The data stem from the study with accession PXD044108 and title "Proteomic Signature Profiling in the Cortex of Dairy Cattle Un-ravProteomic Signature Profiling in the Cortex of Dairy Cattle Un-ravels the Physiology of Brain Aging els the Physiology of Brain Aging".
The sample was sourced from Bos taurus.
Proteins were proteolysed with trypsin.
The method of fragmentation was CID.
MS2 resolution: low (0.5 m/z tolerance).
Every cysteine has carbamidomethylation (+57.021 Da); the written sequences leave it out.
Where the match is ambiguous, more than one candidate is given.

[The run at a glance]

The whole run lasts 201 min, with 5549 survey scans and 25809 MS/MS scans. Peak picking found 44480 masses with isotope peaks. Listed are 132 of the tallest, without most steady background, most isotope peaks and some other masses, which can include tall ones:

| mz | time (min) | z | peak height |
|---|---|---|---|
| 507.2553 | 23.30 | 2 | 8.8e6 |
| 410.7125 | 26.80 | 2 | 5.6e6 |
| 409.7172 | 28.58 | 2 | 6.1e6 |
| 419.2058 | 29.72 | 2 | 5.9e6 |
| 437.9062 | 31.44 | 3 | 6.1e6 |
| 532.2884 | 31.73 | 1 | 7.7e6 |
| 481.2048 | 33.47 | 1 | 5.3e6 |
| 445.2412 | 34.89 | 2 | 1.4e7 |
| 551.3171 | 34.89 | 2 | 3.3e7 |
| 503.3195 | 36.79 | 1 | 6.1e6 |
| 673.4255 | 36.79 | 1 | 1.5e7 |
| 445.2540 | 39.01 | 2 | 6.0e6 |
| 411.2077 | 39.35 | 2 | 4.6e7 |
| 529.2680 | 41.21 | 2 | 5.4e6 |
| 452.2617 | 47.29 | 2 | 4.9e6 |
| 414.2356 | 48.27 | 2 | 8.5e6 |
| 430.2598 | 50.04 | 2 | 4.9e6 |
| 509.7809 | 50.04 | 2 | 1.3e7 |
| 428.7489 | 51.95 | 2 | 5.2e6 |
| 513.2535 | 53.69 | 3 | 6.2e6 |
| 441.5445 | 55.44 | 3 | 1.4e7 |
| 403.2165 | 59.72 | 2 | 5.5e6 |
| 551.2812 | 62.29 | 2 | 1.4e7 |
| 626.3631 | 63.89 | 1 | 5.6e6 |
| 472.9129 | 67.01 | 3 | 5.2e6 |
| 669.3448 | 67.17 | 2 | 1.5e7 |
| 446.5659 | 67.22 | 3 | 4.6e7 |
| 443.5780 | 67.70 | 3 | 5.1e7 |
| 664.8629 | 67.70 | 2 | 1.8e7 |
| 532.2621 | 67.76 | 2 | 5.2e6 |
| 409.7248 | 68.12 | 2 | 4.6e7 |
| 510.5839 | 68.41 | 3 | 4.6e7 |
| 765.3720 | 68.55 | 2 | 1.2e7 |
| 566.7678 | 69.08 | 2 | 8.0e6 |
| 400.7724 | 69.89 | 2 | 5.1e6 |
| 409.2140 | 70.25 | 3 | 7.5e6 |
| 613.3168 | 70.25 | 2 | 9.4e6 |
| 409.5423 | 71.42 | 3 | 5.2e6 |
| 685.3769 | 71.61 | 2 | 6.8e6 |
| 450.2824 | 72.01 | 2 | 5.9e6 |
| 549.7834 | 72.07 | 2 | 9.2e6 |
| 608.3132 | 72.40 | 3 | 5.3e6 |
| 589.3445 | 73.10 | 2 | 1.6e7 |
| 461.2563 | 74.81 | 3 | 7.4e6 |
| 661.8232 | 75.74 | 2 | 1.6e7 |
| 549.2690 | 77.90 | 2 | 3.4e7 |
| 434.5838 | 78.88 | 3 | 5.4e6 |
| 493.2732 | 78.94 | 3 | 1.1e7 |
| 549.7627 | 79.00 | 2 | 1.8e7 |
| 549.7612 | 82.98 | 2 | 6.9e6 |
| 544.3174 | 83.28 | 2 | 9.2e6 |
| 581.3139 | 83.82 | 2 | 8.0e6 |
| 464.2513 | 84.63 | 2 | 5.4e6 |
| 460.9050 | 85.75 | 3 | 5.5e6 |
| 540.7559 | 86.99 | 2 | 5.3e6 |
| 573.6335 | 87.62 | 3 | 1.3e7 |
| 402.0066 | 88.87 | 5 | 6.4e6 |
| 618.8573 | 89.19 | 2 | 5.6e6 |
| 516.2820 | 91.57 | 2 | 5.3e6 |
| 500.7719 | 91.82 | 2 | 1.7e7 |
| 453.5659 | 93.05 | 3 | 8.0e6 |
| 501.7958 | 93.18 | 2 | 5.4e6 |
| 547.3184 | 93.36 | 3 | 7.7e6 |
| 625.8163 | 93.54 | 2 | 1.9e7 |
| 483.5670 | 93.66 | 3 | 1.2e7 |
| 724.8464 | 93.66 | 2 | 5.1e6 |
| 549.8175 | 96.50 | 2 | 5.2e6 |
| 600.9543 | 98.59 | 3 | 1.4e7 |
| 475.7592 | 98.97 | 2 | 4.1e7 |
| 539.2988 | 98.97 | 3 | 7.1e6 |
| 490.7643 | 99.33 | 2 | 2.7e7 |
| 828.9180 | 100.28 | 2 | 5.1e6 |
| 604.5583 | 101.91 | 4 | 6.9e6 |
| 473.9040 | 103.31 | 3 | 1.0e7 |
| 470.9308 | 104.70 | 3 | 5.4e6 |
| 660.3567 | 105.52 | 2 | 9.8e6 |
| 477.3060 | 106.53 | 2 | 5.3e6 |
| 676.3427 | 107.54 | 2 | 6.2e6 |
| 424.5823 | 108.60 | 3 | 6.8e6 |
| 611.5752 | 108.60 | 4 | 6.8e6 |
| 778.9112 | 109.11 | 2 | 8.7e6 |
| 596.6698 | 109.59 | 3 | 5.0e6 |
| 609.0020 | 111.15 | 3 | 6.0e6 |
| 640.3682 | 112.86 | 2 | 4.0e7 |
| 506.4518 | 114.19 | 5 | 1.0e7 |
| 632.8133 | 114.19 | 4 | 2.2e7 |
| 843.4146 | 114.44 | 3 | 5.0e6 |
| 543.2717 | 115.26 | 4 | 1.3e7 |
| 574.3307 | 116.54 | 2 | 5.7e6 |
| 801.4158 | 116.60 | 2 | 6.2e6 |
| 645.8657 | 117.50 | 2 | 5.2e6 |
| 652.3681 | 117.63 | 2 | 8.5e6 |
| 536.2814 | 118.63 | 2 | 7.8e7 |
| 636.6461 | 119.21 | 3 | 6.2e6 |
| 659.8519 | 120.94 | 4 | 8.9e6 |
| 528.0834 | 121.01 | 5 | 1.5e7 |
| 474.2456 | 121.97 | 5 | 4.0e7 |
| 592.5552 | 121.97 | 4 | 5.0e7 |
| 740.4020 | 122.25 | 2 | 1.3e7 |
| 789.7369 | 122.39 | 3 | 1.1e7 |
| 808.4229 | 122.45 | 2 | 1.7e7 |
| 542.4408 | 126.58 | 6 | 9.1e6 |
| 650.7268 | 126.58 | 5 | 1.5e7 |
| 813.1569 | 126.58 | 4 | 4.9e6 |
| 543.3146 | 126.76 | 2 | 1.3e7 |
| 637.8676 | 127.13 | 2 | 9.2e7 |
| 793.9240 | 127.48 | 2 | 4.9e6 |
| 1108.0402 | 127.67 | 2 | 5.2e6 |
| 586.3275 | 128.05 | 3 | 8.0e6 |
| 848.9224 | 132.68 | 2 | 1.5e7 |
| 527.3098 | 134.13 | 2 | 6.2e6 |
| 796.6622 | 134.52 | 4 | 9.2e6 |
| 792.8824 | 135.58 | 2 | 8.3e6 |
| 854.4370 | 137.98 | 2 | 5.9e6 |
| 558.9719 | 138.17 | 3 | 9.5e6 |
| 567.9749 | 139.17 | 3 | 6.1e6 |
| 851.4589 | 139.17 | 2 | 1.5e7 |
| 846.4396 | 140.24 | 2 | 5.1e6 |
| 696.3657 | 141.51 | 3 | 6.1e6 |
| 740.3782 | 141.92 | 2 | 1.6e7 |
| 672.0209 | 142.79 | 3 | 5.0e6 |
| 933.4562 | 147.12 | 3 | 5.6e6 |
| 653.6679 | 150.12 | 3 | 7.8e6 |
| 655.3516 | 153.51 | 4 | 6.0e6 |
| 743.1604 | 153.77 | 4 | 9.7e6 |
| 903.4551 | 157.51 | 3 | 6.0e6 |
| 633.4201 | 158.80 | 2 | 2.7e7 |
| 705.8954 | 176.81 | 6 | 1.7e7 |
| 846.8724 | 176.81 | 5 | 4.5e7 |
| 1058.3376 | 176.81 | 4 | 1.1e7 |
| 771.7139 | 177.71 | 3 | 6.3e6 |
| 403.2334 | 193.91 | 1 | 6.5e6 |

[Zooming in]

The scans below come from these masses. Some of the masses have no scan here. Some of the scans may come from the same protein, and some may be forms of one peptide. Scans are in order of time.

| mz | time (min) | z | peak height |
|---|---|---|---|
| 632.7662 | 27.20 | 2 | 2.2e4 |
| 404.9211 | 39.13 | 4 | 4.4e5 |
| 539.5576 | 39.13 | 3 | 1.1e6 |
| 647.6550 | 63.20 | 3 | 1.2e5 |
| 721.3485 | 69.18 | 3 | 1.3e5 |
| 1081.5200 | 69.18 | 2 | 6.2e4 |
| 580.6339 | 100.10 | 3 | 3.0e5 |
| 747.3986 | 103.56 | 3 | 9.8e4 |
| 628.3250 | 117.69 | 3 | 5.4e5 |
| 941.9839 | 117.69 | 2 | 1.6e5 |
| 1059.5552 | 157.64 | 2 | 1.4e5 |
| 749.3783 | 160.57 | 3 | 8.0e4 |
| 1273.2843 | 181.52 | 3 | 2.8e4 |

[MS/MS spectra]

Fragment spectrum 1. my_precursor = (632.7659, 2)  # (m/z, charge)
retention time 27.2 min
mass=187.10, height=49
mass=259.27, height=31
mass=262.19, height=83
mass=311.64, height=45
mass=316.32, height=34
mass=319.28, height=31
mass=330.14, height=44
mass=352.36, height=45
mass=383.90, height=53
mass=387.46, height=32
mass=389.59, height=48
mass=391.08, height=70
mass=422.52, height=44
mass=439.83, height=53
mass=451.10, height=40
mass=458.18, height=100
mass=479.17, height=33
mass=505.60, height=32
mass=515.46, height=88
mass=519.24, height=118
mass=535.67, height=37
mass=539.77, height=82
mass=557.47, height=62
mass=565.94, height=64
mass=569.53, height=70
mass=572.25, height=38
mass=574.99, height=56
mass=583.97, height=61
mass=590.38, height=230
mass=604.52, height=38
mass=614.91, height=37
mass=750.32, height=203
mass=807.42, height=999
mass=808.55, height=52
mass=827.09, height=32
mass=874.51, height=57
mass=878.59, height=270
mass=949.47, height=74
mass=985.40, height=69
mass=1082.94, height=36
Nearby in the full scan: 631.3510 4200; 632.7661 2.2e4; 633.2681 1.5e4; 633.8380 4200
Hits:
- GEEAAGCAQESR, firm
Ion assignments:
mass=187.10, height=49 <b2>
mass=259.27, height=31 <?>
mass=262.19, height=83 <y2>
mass=311.64, height=45 <?>
mass=316.32, height=34 <?>
mass=319.28, height=31 <?>
mass=330.14, height=44 <?>
mass=352.36, height=45 <?>
mass=383.90, height=53 <?>
mass=387.46, height=32 <?>
mass=389.59, height=48 <?>
mass=391.08, height=70 <?>
mass=422.52, height=44 <?>
mass=439.83, height=53 <y8 2+>
mass=451.10, height=40 <?>
mass=458.18, height=100 <b5>
mass=479.17, height=33 <?>
mass=505.60, height=32 <?>
mass=515.46, height=88 <?>
mass=519.24, height=118 <y4>
mass=535.67, height=37 <?>
mass=539.77, height=82 <y10 2+>
mass=557.47, height=62 <?>
mass=565.94, height=64 <?>
mass=569.53, height=70 <?>
mass=572.25, height=38 <y5-H2O>
mass=574.99, height=56 <?>
mass=583.97, height=61 <?>
mass=590.38, height=230 <y5>
mass=604.52, height=38 <y11 2+>
mass=614.91, height=37 <?>
mass=750.32, height=203 <y6>
mass=807.42, height=999 <y7>
mass=808.55, height=52 <y7 iso1>
mass=827.09, height=32 <?>
mass=874.51, height=57 <b9>
mass=878.59, height=270 <y8>
mass=949.47, height=74 <y9>
mass=985.40, height=69 <b10-H2O>
mass=1082.94, height=36 <?>

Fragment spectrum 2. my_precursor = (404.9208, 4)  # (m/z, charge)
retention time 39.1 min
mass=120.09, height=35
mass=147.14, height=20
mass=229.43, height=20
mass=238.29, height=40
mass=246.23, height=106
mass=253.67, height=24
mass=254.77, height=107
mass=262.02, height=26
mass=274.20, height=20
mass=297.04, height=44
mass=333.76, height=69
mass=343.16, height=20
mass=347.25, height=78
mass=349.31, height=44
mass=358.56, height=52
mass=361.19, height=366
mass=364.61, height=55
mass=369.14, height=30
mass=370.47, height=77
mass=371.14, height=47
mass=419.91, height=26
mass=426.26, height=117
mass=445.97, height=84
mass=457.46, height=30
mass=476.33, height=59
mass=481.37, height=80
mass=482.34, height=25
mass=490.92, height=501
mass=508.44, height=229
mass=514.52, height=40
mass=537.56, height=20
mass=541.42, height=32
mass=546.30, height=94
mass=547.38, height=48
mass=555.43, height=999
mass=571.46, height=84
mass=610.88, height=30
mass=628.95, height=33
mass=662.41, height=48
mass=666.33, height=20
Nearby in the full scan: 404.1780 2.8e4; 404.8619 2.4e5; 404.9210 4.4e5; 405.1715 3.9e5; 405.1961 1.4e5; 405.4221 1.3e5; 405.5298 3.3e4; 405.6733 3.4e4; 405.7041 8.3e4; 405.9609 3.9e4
Hits:
- EGSM(+15.99)SEDEFIEEAK, firm
Ion assignments:
mass=120.09, height=35 <immonium F>
mass=147.14, height=20 <y1>
mass=229.43, height=20 <?>
mass=238.29, height=40 <?>
mass=246.23, height=106 <a3>
mass=253.67, height=24 <?>
mass=254.77, height=107 <b5 2+>
mass=262.02, height=26 <?>
mass=274.20, height=20 <b3>
mass=297.04, height=44 <?>
mass=333.76, height=69 <?>
mass=343.16, height=20 <?>
mass=347.25, height=78 <y3>
mass=349.31, height=44 <?>
mass=358.56, height=52 <?>
mass=361.19, height=366 <?>
mass=364.61, height=55 <?>
mass=369.14, height=30 <?>
mass=370.47, height=77 <?>
mass=371.14, height=47 <?>
mass=419.91, height=26 <?>
mass=426.26, height=117 <?>
mass=445.97, height=84 <?>
mass=457.46, height=30 <?>
mass=476.33, height=59 <y4>
mass=481.37, height=80 <?>
mass=482.34, height=25 <?>
mass=490.92, height=501 <y8 2+>
mass=508.44, height=229 <b5>
mass=514.52, height=40 <?>
mass=537.56, height=20 <?>
mass=541.42, height=32 <?>
mass=546.30, height=94 <y9-H2O 2+>
mass=547.38, height=48 <?>
mass=555.43, height=999 <y9 2+>
mass=571.46, height=84 <b10 2+ or y5-H2O>
mass=610.88, height=30 <?>
mass=628.95, height=33 <?>
mass=662.41, height=48 <?>
mass=666.33, height=20 <?>

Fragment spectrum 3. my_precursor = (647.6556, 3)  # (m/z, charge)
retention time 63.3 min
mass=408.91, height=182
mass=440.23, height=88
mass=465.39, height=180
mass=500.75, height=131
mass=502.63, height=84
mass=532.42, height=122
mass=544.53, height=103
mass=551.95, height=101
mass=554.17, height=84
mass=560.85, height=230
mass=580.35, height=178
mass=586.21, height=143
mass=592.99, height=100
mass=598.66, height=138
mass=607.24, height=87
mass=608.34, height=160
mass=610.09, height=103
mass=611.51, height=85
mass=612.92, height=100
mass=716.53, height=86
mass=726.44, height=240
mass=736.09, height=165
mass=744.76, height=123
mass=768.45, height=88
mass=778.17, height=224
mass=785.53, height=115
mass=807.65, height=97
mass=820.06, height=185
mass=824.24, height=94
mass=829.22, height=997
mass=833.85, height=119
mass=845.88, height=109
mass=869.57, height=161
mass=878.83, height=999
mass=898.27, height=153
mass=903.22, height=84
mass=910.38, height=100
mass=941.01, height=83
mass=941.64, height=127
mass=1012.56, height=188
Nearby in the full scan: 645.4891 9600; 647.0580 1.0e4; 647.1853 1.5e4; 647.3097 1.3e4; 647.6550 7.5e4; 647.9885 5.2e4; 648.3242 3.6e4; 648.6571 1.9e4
Hits:
- NAVSVHHALASQATDYEK, firm
Ion assignments:
mass=408.91, height=182 <b8 2+>
mass=440.23, height=88 <?>
mass=465.39, height=180 <b9 2+>
mass=500.75, height=131 <?>
mass=502.63, height=84 <?>
mass=532.42, height=122 <?>
mass=544.53, height=103 <b11 2+>
mass=551.95, height=101 <?>
mass=554.17, height=84 <?>
mass=560.85, height=230 <?>
mass=580.35, height=178 <?>
mass=586.21, height=143 <?>
mass=592.99, height=100 <?>
mass=598.66, height=138 <?>
mass=607.24, height=87 <?>
mass=608.34, height=160 <b6 or b12 2+>
mass=610.09, height=103 <?>
mass=611.51, height=85 <?>
mass=612.92, height=100 <?>
mass=716.53, height=86 <?>
mass=726.44, height=240 <y6>
mass=736.09, height=165 <y13 2+>
mass=744.76, height=123 <?>
mass=768.45, height=88 <?>
mass=778.17, height=224 <?>
mass=785.53, height=115 <y14 2+>
mass=807.65, height=97 <?>
mass=820.06, height=185 <?>
mass=824.24, height=94 <?>
mass=829.22, height=997 <y15 2+>
mass=833.85, height=119 <b16 2+>
mass=845.88, height=109 <?>
mass=869.57, height=161 <?>
mass=878.83, height=999 <y16 2+>
mass=898.27, height=153 <b17 2+>
mass=903.22, height=84 <?>
mass=910.38, height=100 <?>
mass=941.01, height=83 <?>
mass=941.64, height=127 <y8>
mass=1012.56, height=188 <y9>

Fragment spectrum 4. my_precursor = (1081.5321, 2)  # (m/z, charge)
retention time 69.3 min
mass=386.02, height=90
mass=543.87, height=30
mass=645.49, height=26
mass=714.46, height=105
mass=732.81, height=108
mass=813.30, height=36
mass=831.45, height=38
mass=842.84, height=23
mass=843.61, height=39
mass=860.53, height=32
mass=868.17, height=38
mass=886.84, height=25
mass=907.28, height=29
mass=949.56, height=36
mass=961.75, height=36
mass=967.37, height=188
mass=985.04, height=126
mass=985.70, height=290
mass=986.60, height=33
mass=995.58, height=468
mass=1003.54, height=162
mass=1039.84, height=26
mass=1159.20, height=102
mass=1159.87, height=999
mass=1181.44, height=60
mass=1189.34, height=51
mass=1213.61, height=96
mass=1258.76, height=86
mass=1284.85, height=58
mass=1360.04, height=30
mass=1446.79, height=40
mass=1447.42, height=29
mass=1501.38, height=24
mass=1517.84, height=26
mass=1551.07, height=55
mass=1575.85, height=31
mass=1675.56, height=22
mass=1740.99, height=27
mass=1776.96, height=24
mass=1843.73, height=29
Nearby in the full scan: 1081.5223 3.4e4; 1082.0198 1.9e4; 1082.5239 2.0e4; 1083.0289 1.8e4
Hits:
- ATPGMEESTVPTTQSSATPAAK, good
Ion assignments:
mass=386.02, height=90 <y4>
mass=543.87, height=30 <?>
mass=645.49, height=26 <y7>
mass=714.46, height=105 <y8-H2O>
mass=732.81, height=108 <y8>
mass=813.30, height=36 <?>
mass=831.45, height=38 <?>
mass=842.84, height=23 <?>
mass=843.61, height=39 <y9-NH3>
mass=860.53, height=32 <y9>
mass=868.17, height=38 <?>
mass=886.84, height=25 <?>
mass=907.28, height=29 <?>
mass=949.56, height=36 <?>
mass=961.75, height=36 <y10>
mass=967.37, height=188 <?>
mass=985.04, height=126 <?>
mass=985.70, height=290 <b10-H2O>
mass=986.60, height=33 <b10-H2O iso1>
mass=995.58, height=468 <y20 2+>
mass=1003.54, height=162 <b10>
mass=1039.84, height=26 <?>
mass=1159.20, height=102 <?>
mass=1159.87, height=999 <y12>
mass=1181.44, height=60 <?>
mass=1189.34, height=51 <?>
mass=1213.61, height=96 <?>
mass=1258.76, height=86 <y13>
mass=1284.85, height=58 <b13-H2O>
mass=1360.04, height=30 <y14>
mass=1446.79, height=40 <y15>
mass=1447.42, height=29 <?>
mass=1501.38, height=24 <?>
mass=1517.84, height=26 <b15>
mass=1551.07, height=55 <?>
mass=1575.85, height=31 <y16>
mass=1675.56, height=22 <?>
mass=1740.99, height=27 <?>
mass=1776.96, height=24 <b18>
mass=1843.73, height=29 <?>

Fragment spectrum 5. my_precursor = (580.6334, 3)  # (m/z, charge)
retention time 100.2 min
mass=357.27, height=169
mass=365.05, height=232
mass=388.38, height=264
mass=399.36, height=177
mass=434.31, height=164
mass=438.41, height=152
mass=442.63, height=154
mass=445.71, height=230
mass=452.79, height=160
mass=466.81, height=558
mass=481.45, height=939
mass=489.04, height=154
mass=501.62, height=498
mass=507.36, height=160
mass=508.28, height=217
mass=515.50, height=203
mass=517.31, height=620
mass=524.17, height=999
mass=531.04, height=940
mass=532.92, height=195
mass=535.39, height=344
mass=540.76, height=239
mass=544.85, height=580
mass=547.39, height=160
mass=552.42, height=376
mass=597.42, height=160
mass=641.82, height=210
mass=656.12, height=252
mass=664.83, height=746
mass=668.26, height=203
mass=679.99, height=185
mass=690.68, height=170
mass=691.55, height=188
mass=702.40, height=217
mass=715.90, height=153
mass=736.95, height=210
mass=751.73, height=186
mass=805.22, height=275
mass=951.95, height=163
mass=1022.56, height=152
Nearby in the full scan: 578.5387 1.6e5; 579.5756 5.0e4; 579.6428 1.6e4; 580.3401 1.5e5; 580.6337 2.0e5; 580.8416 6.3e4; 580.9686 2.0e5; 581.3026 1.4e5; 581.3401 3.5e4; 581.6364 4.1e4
Hits: no reliable match

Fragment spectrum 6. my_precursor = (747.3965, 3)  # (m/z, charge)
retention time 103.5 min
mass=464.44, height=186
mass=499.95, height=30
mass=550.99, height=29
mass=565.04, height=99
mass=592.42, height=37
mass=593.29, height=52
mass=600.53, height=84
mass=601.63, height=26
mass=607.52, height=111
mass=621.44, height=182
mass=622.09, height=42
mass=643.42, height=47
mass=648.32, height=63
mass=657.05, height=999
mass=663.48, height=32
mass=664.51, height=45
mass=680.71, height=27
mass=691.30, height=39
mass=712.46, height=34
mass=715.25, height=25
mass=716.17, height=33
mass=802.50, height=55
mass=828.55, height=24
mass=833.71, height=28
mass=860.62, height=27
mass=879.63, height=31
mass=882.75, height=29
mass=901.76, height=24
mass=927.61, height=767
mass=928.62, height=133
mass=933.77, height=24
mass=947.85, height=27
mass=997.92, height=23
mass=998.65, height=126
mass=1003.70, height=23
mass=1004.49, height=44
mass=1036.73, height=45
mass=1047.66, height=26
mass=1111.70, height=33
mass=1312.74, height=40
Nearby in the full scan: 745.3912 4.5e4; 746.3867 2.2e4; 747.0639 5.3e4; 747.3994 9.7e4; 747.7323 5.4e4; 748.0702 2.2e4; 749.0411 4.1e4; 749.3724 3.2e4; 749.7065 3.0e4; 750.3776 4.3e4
Hits: no confident match

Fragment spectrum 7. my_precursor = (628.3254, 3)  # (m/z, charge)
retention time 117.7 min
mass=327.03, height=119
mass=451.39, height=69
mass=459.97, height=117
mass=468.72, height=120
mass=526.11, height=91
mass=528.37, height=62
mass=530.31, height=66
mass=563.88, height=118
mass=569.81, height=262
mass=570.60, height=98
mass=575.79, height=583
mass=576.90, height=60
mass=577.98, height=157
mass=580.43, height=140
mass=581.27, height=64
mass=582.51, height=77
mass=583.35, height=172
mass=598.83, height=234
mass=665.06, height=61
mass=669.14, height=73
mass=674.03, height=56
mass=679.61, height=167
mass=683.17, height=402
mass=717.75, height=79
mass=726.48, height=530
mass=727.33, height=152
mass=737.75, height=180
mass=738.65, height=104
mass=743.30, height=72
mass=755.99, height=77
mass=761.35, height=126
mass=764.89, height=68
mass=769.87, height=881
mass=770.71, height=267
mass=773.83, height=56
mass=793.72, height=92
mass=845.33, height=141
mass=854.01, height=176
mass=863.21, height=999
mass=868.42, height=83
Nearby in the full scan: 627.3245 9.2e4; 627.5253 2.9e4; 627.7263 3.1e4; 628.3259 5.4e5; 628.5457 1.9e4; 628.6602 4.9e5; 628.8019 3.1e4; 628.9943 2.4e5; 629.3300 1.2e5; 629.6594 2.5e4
Hits:
- ASWSSLSIDEKVELYR, firm
Ion assignments:
mass=327.03, height=119 <?>
mass=451.39, height=69 <y3>
mass=459.97, height=117 <?>
mass=468.72, height=120 <y7 2+>
mass=526.11, height=91 <y8 2+>
mass=528.37, height=62 <?>
mass=530.31, height=66 <?>
mass=563.88, height=118 <?>
mass=569.81, height=262 <?>
mass=570.60, height=98 <?>
mass=575.79, height=583 <y14 3+>
mass=576.90, height=60 <?>
mass=577.98, height=157 <?>
mass=580.43, height=140 <y4>
mass=581.27, height=64 <y4 iso1>
mass=582.51, height=77 <?>
mass=583.35, height=172 <?>
mass=598.83, height=234 <?>
mass=665.06, height=61 <?>
mass=669.14, height=73 <?>
mass=674.03, height=56 <y11-H2O 2+>
mass=679.61, height=167 <y5>
mass=683.17, height=402 <y11 2+>
mass=717.75, height=79 <?>
mass=726.48, height=530 <y12 2+>
mass=727.33, height=152 <?>
mass=737.75, height=180 <?>
mass=738.65, height=104 <?>
mass=743.30, height=72 <?>
mass=755.99, height=77 <?>
mass=761.35, height=126 <?>
mass=764.89, height=68 <?>
mass=769.87, height=881 <y13 2+>
mass=770.71, height=267 <?>
mass=773.83, height=56 <?>
mass=793.72, height=92 <?>
mass=845.33, height=141 <?>
mass=854.01, height=176 <y14-H2O 2+>
mass=863.21, height=999 <y14 2+>
mass=868.42, height=83 <?>

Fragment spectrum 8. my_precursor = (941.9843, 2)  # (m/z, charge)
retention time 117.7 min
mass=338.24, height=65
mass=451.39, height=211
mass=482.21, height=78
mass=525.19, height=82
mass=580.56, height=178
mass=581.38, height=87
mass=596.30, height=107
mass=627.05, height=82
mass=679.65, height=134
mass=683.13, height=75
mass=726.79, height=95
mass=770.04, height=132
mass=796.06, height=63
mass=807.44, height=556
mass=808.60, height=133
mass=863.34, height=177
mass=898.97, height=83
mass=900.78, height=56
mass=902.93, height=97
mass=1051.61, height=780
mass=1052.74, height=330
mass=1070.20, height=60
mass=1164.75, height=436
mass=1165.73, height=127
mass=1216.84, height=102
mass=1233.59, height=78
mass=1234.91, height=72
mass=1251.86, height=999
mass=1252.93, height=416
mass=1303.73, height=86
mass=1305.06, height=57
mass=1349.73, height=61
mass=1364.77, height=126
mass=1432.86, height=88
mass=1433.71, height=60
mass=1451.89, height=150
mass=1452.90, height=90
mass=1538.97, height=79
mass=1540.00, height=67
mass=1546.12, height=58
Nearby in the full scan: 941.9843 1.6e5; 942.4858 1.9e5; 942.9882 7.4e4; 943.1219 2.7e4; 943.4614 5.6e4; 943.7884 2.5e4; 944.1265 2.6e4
Same neutral mass as scan 7, in a different charge state and at about the same time. The peaks in common include scan 7's y3, y4, y5, y11 2+, y12 2+, y13 2+ and y14 2+.
Hits:
- ASWSSLSIDEKVELYR, firm
Ion assignments:
mass=338.24, height=65 <y2>
mass=451.39, height=211 <y3>
mass=482.21, height=78 <?>
mass=525.19, height=82 <?>
mass=580.56, height=178 <y4>
mass=581.38, height=87 <y4 iso1>
mass=596.30, height=107 <?>
mass=627.05, height=82 <?>
mass=679.65, height=134 <y5>
mass=683.13, height=75 <y11 2+>
mass=726.79, height=95 <y12 2+>
mass=770.04, height=132 <y13 2+>
mass=796.06, height=63 <?>
mass=807.44, height=556 <y6>
mass=808.60, height=133 <y6 iso1>
mass=863.34, height=177 <y14 2+>
mass=898.97, height=83 <?>
mass=900.78, height=56 <?>
mass=902.93, height=97 <?>
mass=1051.61, height=780 <y8>
mass=1052.74, height=330 <y8 iso1>
mass=1070.20, height=60 <?>
mass=1164.75, height=436 <y9>
mass=1165.73, height=127 <y9 iso1>
mass=1216.84, height=102 <?>
mass=1233.59, height=78 <y10-H2O>
mass=1234.91, height=72 <y10-NH3>
mass=1251.86, height=999 <y10>
mass=1252.93, height=416 <y10 iso1>
mass=1303.73, height=86 <b12>
mass=1305.06, height=57 <?>
mass=1349.73, height=61 <?>
mass=1364.77, height=126 <y11>
mass=1432.86, height=88 <b13>
mass=1433.71, height=60 <b13 iso1>
mass=1451.89, height=150 <y12>
mass=1452.90, height=90 <y12 iso1>
mass=1538.97, height=79 <y13>
mass=1540.00, height=67 <y13 iso1>
mass=1546.12, height=58 <b14>

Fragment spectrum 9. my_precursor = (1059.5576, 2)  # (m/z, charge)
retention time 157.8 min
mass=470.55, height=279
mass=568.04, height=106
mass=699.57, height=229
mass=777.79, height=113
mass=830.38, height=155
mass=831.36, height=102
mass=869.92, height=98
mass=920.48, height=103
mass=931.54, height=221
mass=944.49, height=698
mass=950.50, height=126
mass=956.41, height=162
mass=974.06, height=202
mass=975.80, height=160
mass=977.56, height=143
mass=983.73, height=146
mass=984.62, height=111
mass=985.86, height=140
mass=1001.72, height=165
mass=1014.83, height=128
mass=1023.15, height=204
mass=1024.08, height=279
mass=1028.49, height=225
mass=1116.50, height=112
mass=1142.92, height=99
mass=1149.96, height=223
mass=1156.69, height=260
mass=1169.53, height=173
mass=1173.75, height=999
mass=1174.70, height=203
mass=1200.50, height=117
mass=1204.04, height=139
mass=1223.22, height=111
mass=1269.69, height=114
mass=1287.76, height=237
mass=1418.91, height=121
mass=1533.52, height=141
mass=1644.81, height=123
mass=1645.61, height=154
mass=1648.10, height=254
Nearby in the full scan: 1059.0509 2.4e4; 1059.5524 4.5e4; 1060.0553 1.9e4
Hits:
- AIEIFEQIGANTMDNPLLK via the M+1 peak, good
Ion assignments:
mass=470.55, height=279 <y4>
mass=568.04, height=106 <?>
mass=699.57, height=229 <y6>
mass=777.79, height=113 <?>
mass=830.38, height=155 <y7>
mass=831.36, height=102 <?>
mass=869.92, height=98 <?>
mass=920.48, height=103 <?>
mass=931.54, height=221 <y8>
mass=944.49, height=698 <b8>
mass=950.50, height=126 <?>
mass=956.41, height=162 <?>
mass=974.06, height=202 <?>
mass=975.80, height=160 <?>
mass=977.56, height=143 <?>
mass=983.73, height=146 <b9-H2O>
mass=984.62, height=111 <?>
mass=985.86, height=140 <?>
mass=1001.72, height=165 <b9>
mass=1014.83, height=128 <y18-H2O 2+>
mass=1023.15, height=204 <?>
mass=1024.08, height=279 <?>
mass=1028.49, height=225 <?>
mass=1116.50, height=112 <y10>
mass=1142.92, height=99 <?>
mass=1149.96, height=223 <?>
mass=1156.69, height=260 <y11-NH3>
mass=1169.53, height=173 <?>
mass=1173.75, height=999 <y11>
mass=1174.70, height=203 <y11 iso1>
mass=1200.50, height=117 <?>
mass=1204.04, height=139 <?>
mass=1223.22, height=111 <?>
mass=1269.69, height=114 <b12-H2O or y12-NH3>
mass=1287.76, height=237 <b12>
mass=1418.91, height=121 <b13>
mass=1533.52, height=141 <?>
mass=1644.81, height=123 <?>
mass=1645.61, height=154 <?>
mass=1648.10, height=254 <b15>

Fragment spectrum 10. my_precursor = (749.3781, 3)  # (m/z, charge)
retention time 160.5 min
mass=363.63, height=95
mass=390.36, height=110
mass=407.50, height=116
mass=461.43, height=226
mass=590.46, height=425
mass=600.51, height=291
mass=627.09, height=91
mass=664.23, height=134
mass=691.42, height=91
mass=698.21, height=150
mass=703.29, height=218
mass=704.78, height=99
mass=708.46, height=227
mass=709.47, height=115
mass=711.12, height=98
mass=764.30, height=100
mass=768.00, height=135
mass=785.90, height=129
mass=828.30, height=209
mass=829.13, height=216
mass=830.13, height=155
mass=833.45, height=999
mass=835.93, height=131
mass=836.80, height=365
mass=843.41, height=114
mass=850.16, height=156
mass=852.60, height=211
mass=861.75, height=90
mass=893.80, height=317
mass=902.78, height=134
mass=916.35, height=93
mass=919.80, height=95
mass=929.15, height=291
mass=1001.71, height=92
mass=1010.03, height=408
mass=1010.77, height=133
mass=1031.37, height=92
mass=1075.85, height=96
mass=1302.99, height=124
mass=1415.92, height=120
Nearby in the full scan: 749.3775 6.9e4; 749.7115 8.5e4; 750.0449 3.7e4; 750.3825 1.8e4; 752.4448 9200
Hits:
- VQQMIGQMDSLLAQLEADQK, firm
Ion assignments:
mass=363.63, height=95 <?>
mass=390.36, height=110 <y3>
mass=407.50, height=116 <?>
mass=461.43, height=226 <y4>
mass=590.46, height=425 <y5>
mass=600.51, height=291 <b5>
mass=627.09, height=91 <?>
mass=664.23, height=134 <b12-H2O 2+>
mass=691.42, height=91 <?>
mass=698.21, height=150 <?>
mass=703.29, height=218 <?>
mass=704.78, height=99 <?>
mass=708.46, height=227 <b13 2+>
mass=709.47, height=115 <?>
mass=711.12, height=98 <?>
mass=764.30, height=100 <?>
mass=768.00, height=135 <?>
mass=785.90, height=129 <?>
mass=828.30, height=209 <?>
mass=829.13, height=216 <b15 2+>
mass=830.13, height=155 <?>
mass=833.45, height=999 <?>
mass=835.93, height=131 <?>
mass=836.80, height=365 <?>
mass=843.41, height=114 <?>
mass=850.16, height=156 <?>
mass=852.60, height=211 <?>
mass=861.75, height=90 <?>
mass=893.80, height=317 <b16 2+>
mass=902.78, height=134 <?>
mass=916.35, height=93 <?>
mass=919.80, height=95 <?>
mass=929.15, height=291 <b17 2+>
mass=1001.71, height=92 <?>
mass=1010.03, height=408 <y18 2+>
mass=1010.77, height=133 <?>
mass=1031.37, height=92 <?>
mass=1075.85, height=96 <?>
mass=1302.99, height=124 <?>
mass=1415.92, height=120 <b13>

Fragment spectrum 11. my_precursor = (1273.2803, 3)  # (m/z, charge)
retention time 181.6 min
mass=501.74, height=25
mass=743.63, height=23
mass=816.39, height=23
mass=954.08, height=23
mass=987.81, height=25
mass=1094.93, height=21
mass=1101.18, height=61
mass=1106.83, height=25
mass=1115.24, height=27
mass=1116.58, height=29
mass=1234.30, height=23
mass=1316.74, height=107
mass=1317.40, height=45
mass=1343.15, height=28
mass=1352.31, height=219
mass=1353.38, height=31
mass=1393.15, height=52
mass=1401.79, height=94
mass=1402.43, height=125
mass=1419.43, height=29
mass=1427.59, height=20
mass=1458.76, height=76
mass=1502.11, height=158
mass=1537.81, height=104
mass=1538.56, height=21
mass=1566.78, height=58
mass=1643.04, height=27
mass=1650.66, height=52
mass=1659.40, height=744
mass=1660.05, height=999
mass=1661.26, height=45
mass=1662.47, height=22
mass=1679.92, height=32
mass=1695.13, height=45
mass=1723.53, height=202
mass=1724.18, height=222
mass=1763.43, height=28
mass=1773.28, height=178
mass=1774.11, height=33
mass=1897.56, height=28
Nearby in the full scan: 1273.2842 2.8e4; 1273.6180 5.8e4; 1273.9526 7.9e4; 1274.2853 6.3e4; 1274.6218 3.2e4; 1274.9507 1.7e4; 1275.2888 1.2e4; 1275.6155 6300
Hits:
- CLVGAPFASLVATGLCFFGVALFCGCGHEALTGTEK, good
Ion assignments:
mass=501.74, height=25 <?>
mass=743.63, height=23 <?>
mass=816.39, height=23 <b8>
mass=954.08, height=23 <y18 2+>
mass=987.81, height=25 <?>
mass=1094.93, height=21 <?>
mass=1101.18, height=61 <y20 2+>
mass=1106.83, height=25 <y31 3+>
mass=1115.24, height=27 <?>
mass=1116.58, height=29 <?>
mass=1234.30, height=23 <?>
mass=1316.74, height=107 <y24 2+ or a14>
mass=1317.40, height=45 <?>
mass=1343.15, height=28 <y25-H2O 2+>
mass=1352.31, height=219 <y25 2+>
mass=1353.38, height=31 <?>
mass=1393.15, height=52 <?>
mass=1401.79, height=94 <y26 2+>
mass=1402.43, height=125 <?>
mass=1419.43, height=29 <?>
mass=1427.59, height=20 <?>
mass=1458.76, height=76 <?>
mass=1502.11, height=158 <y28 2+>
mass=1537.81, height=104 <?>
mass=1538.56, height=21 <?>
mass=1566.78, height=58 <y14>
mass=1643.04, height=27 <?>
mass=1650.66, height=52 <?>
mass=1659.40, height=744 <y31 2+>
mass=1660.05, height=999 <?>
mass=1661.26, height=45 <?>
mass=1662.47, height=22 <?>
mass=1679.92, height=32 <y15>
mass=1695.13, height=45 <y32 2+>
mass=1723.53, height=202 <y33 2+>
mass=1724.18, height=222 <?>
mass=1763.43, height=28 <?>
mass=1773.28, height=178 <y34 2+>
mass=1774.11, height=33 <?>
mass=1897.56, height=28 <?>

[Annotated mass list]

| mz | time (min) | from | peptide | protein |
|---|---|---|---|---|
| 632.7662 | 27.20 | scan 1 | GEEAAGCAQESR | CAMKV |
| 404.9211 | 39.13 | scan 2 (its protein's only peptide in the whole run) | EGSM(+15.99)SEDEFIEEAK | BTK (rests on one peptide) |
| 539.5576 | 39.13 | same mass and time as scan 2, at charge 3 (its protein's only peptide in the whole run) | EGSM(+15.99)SEDEFIEEAK | BTK (rests on one peptide) |
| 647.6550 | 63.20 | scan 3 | NAVSVHHALASQATDYEK | PSD3 |
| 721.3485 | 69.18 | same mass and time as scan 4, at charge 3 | ATPGMEESTVPTTQSSATPAAK | CAMKV |
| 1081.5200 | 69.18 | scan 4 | ATPGMEESTVPTTQSSATPAAK | CAMKV |
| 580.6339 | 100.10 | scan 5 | unknown | - |
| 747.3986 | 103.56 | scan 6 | unknown | - |
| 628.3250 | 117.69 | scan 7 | ASWSSLSIDEKVELYR | COX4I1 |
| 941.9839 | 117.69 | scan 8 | ASWSSLSIDEKVELYR | COX4I1 |
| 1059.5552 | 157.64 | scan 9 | AIEIFEQIGANTMDNPLLK via the M+1 peak | NAPB |
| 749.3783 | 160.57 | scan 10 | VQQMIGQMDSLLAQLEADQK | LETM1 |
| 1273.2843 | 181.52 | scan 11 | CLVGAPFASLVATGLCFFGVALFCGCGHEALTGTEK | PLP1 |

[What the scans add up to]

- Scans 1 and 4: 2 peptides of CaM kinase-like vesicle-associated protein (CAMKV, A0AAA9S4P9). These scans cover residues 721-742 and 772-783 of its 788 residues.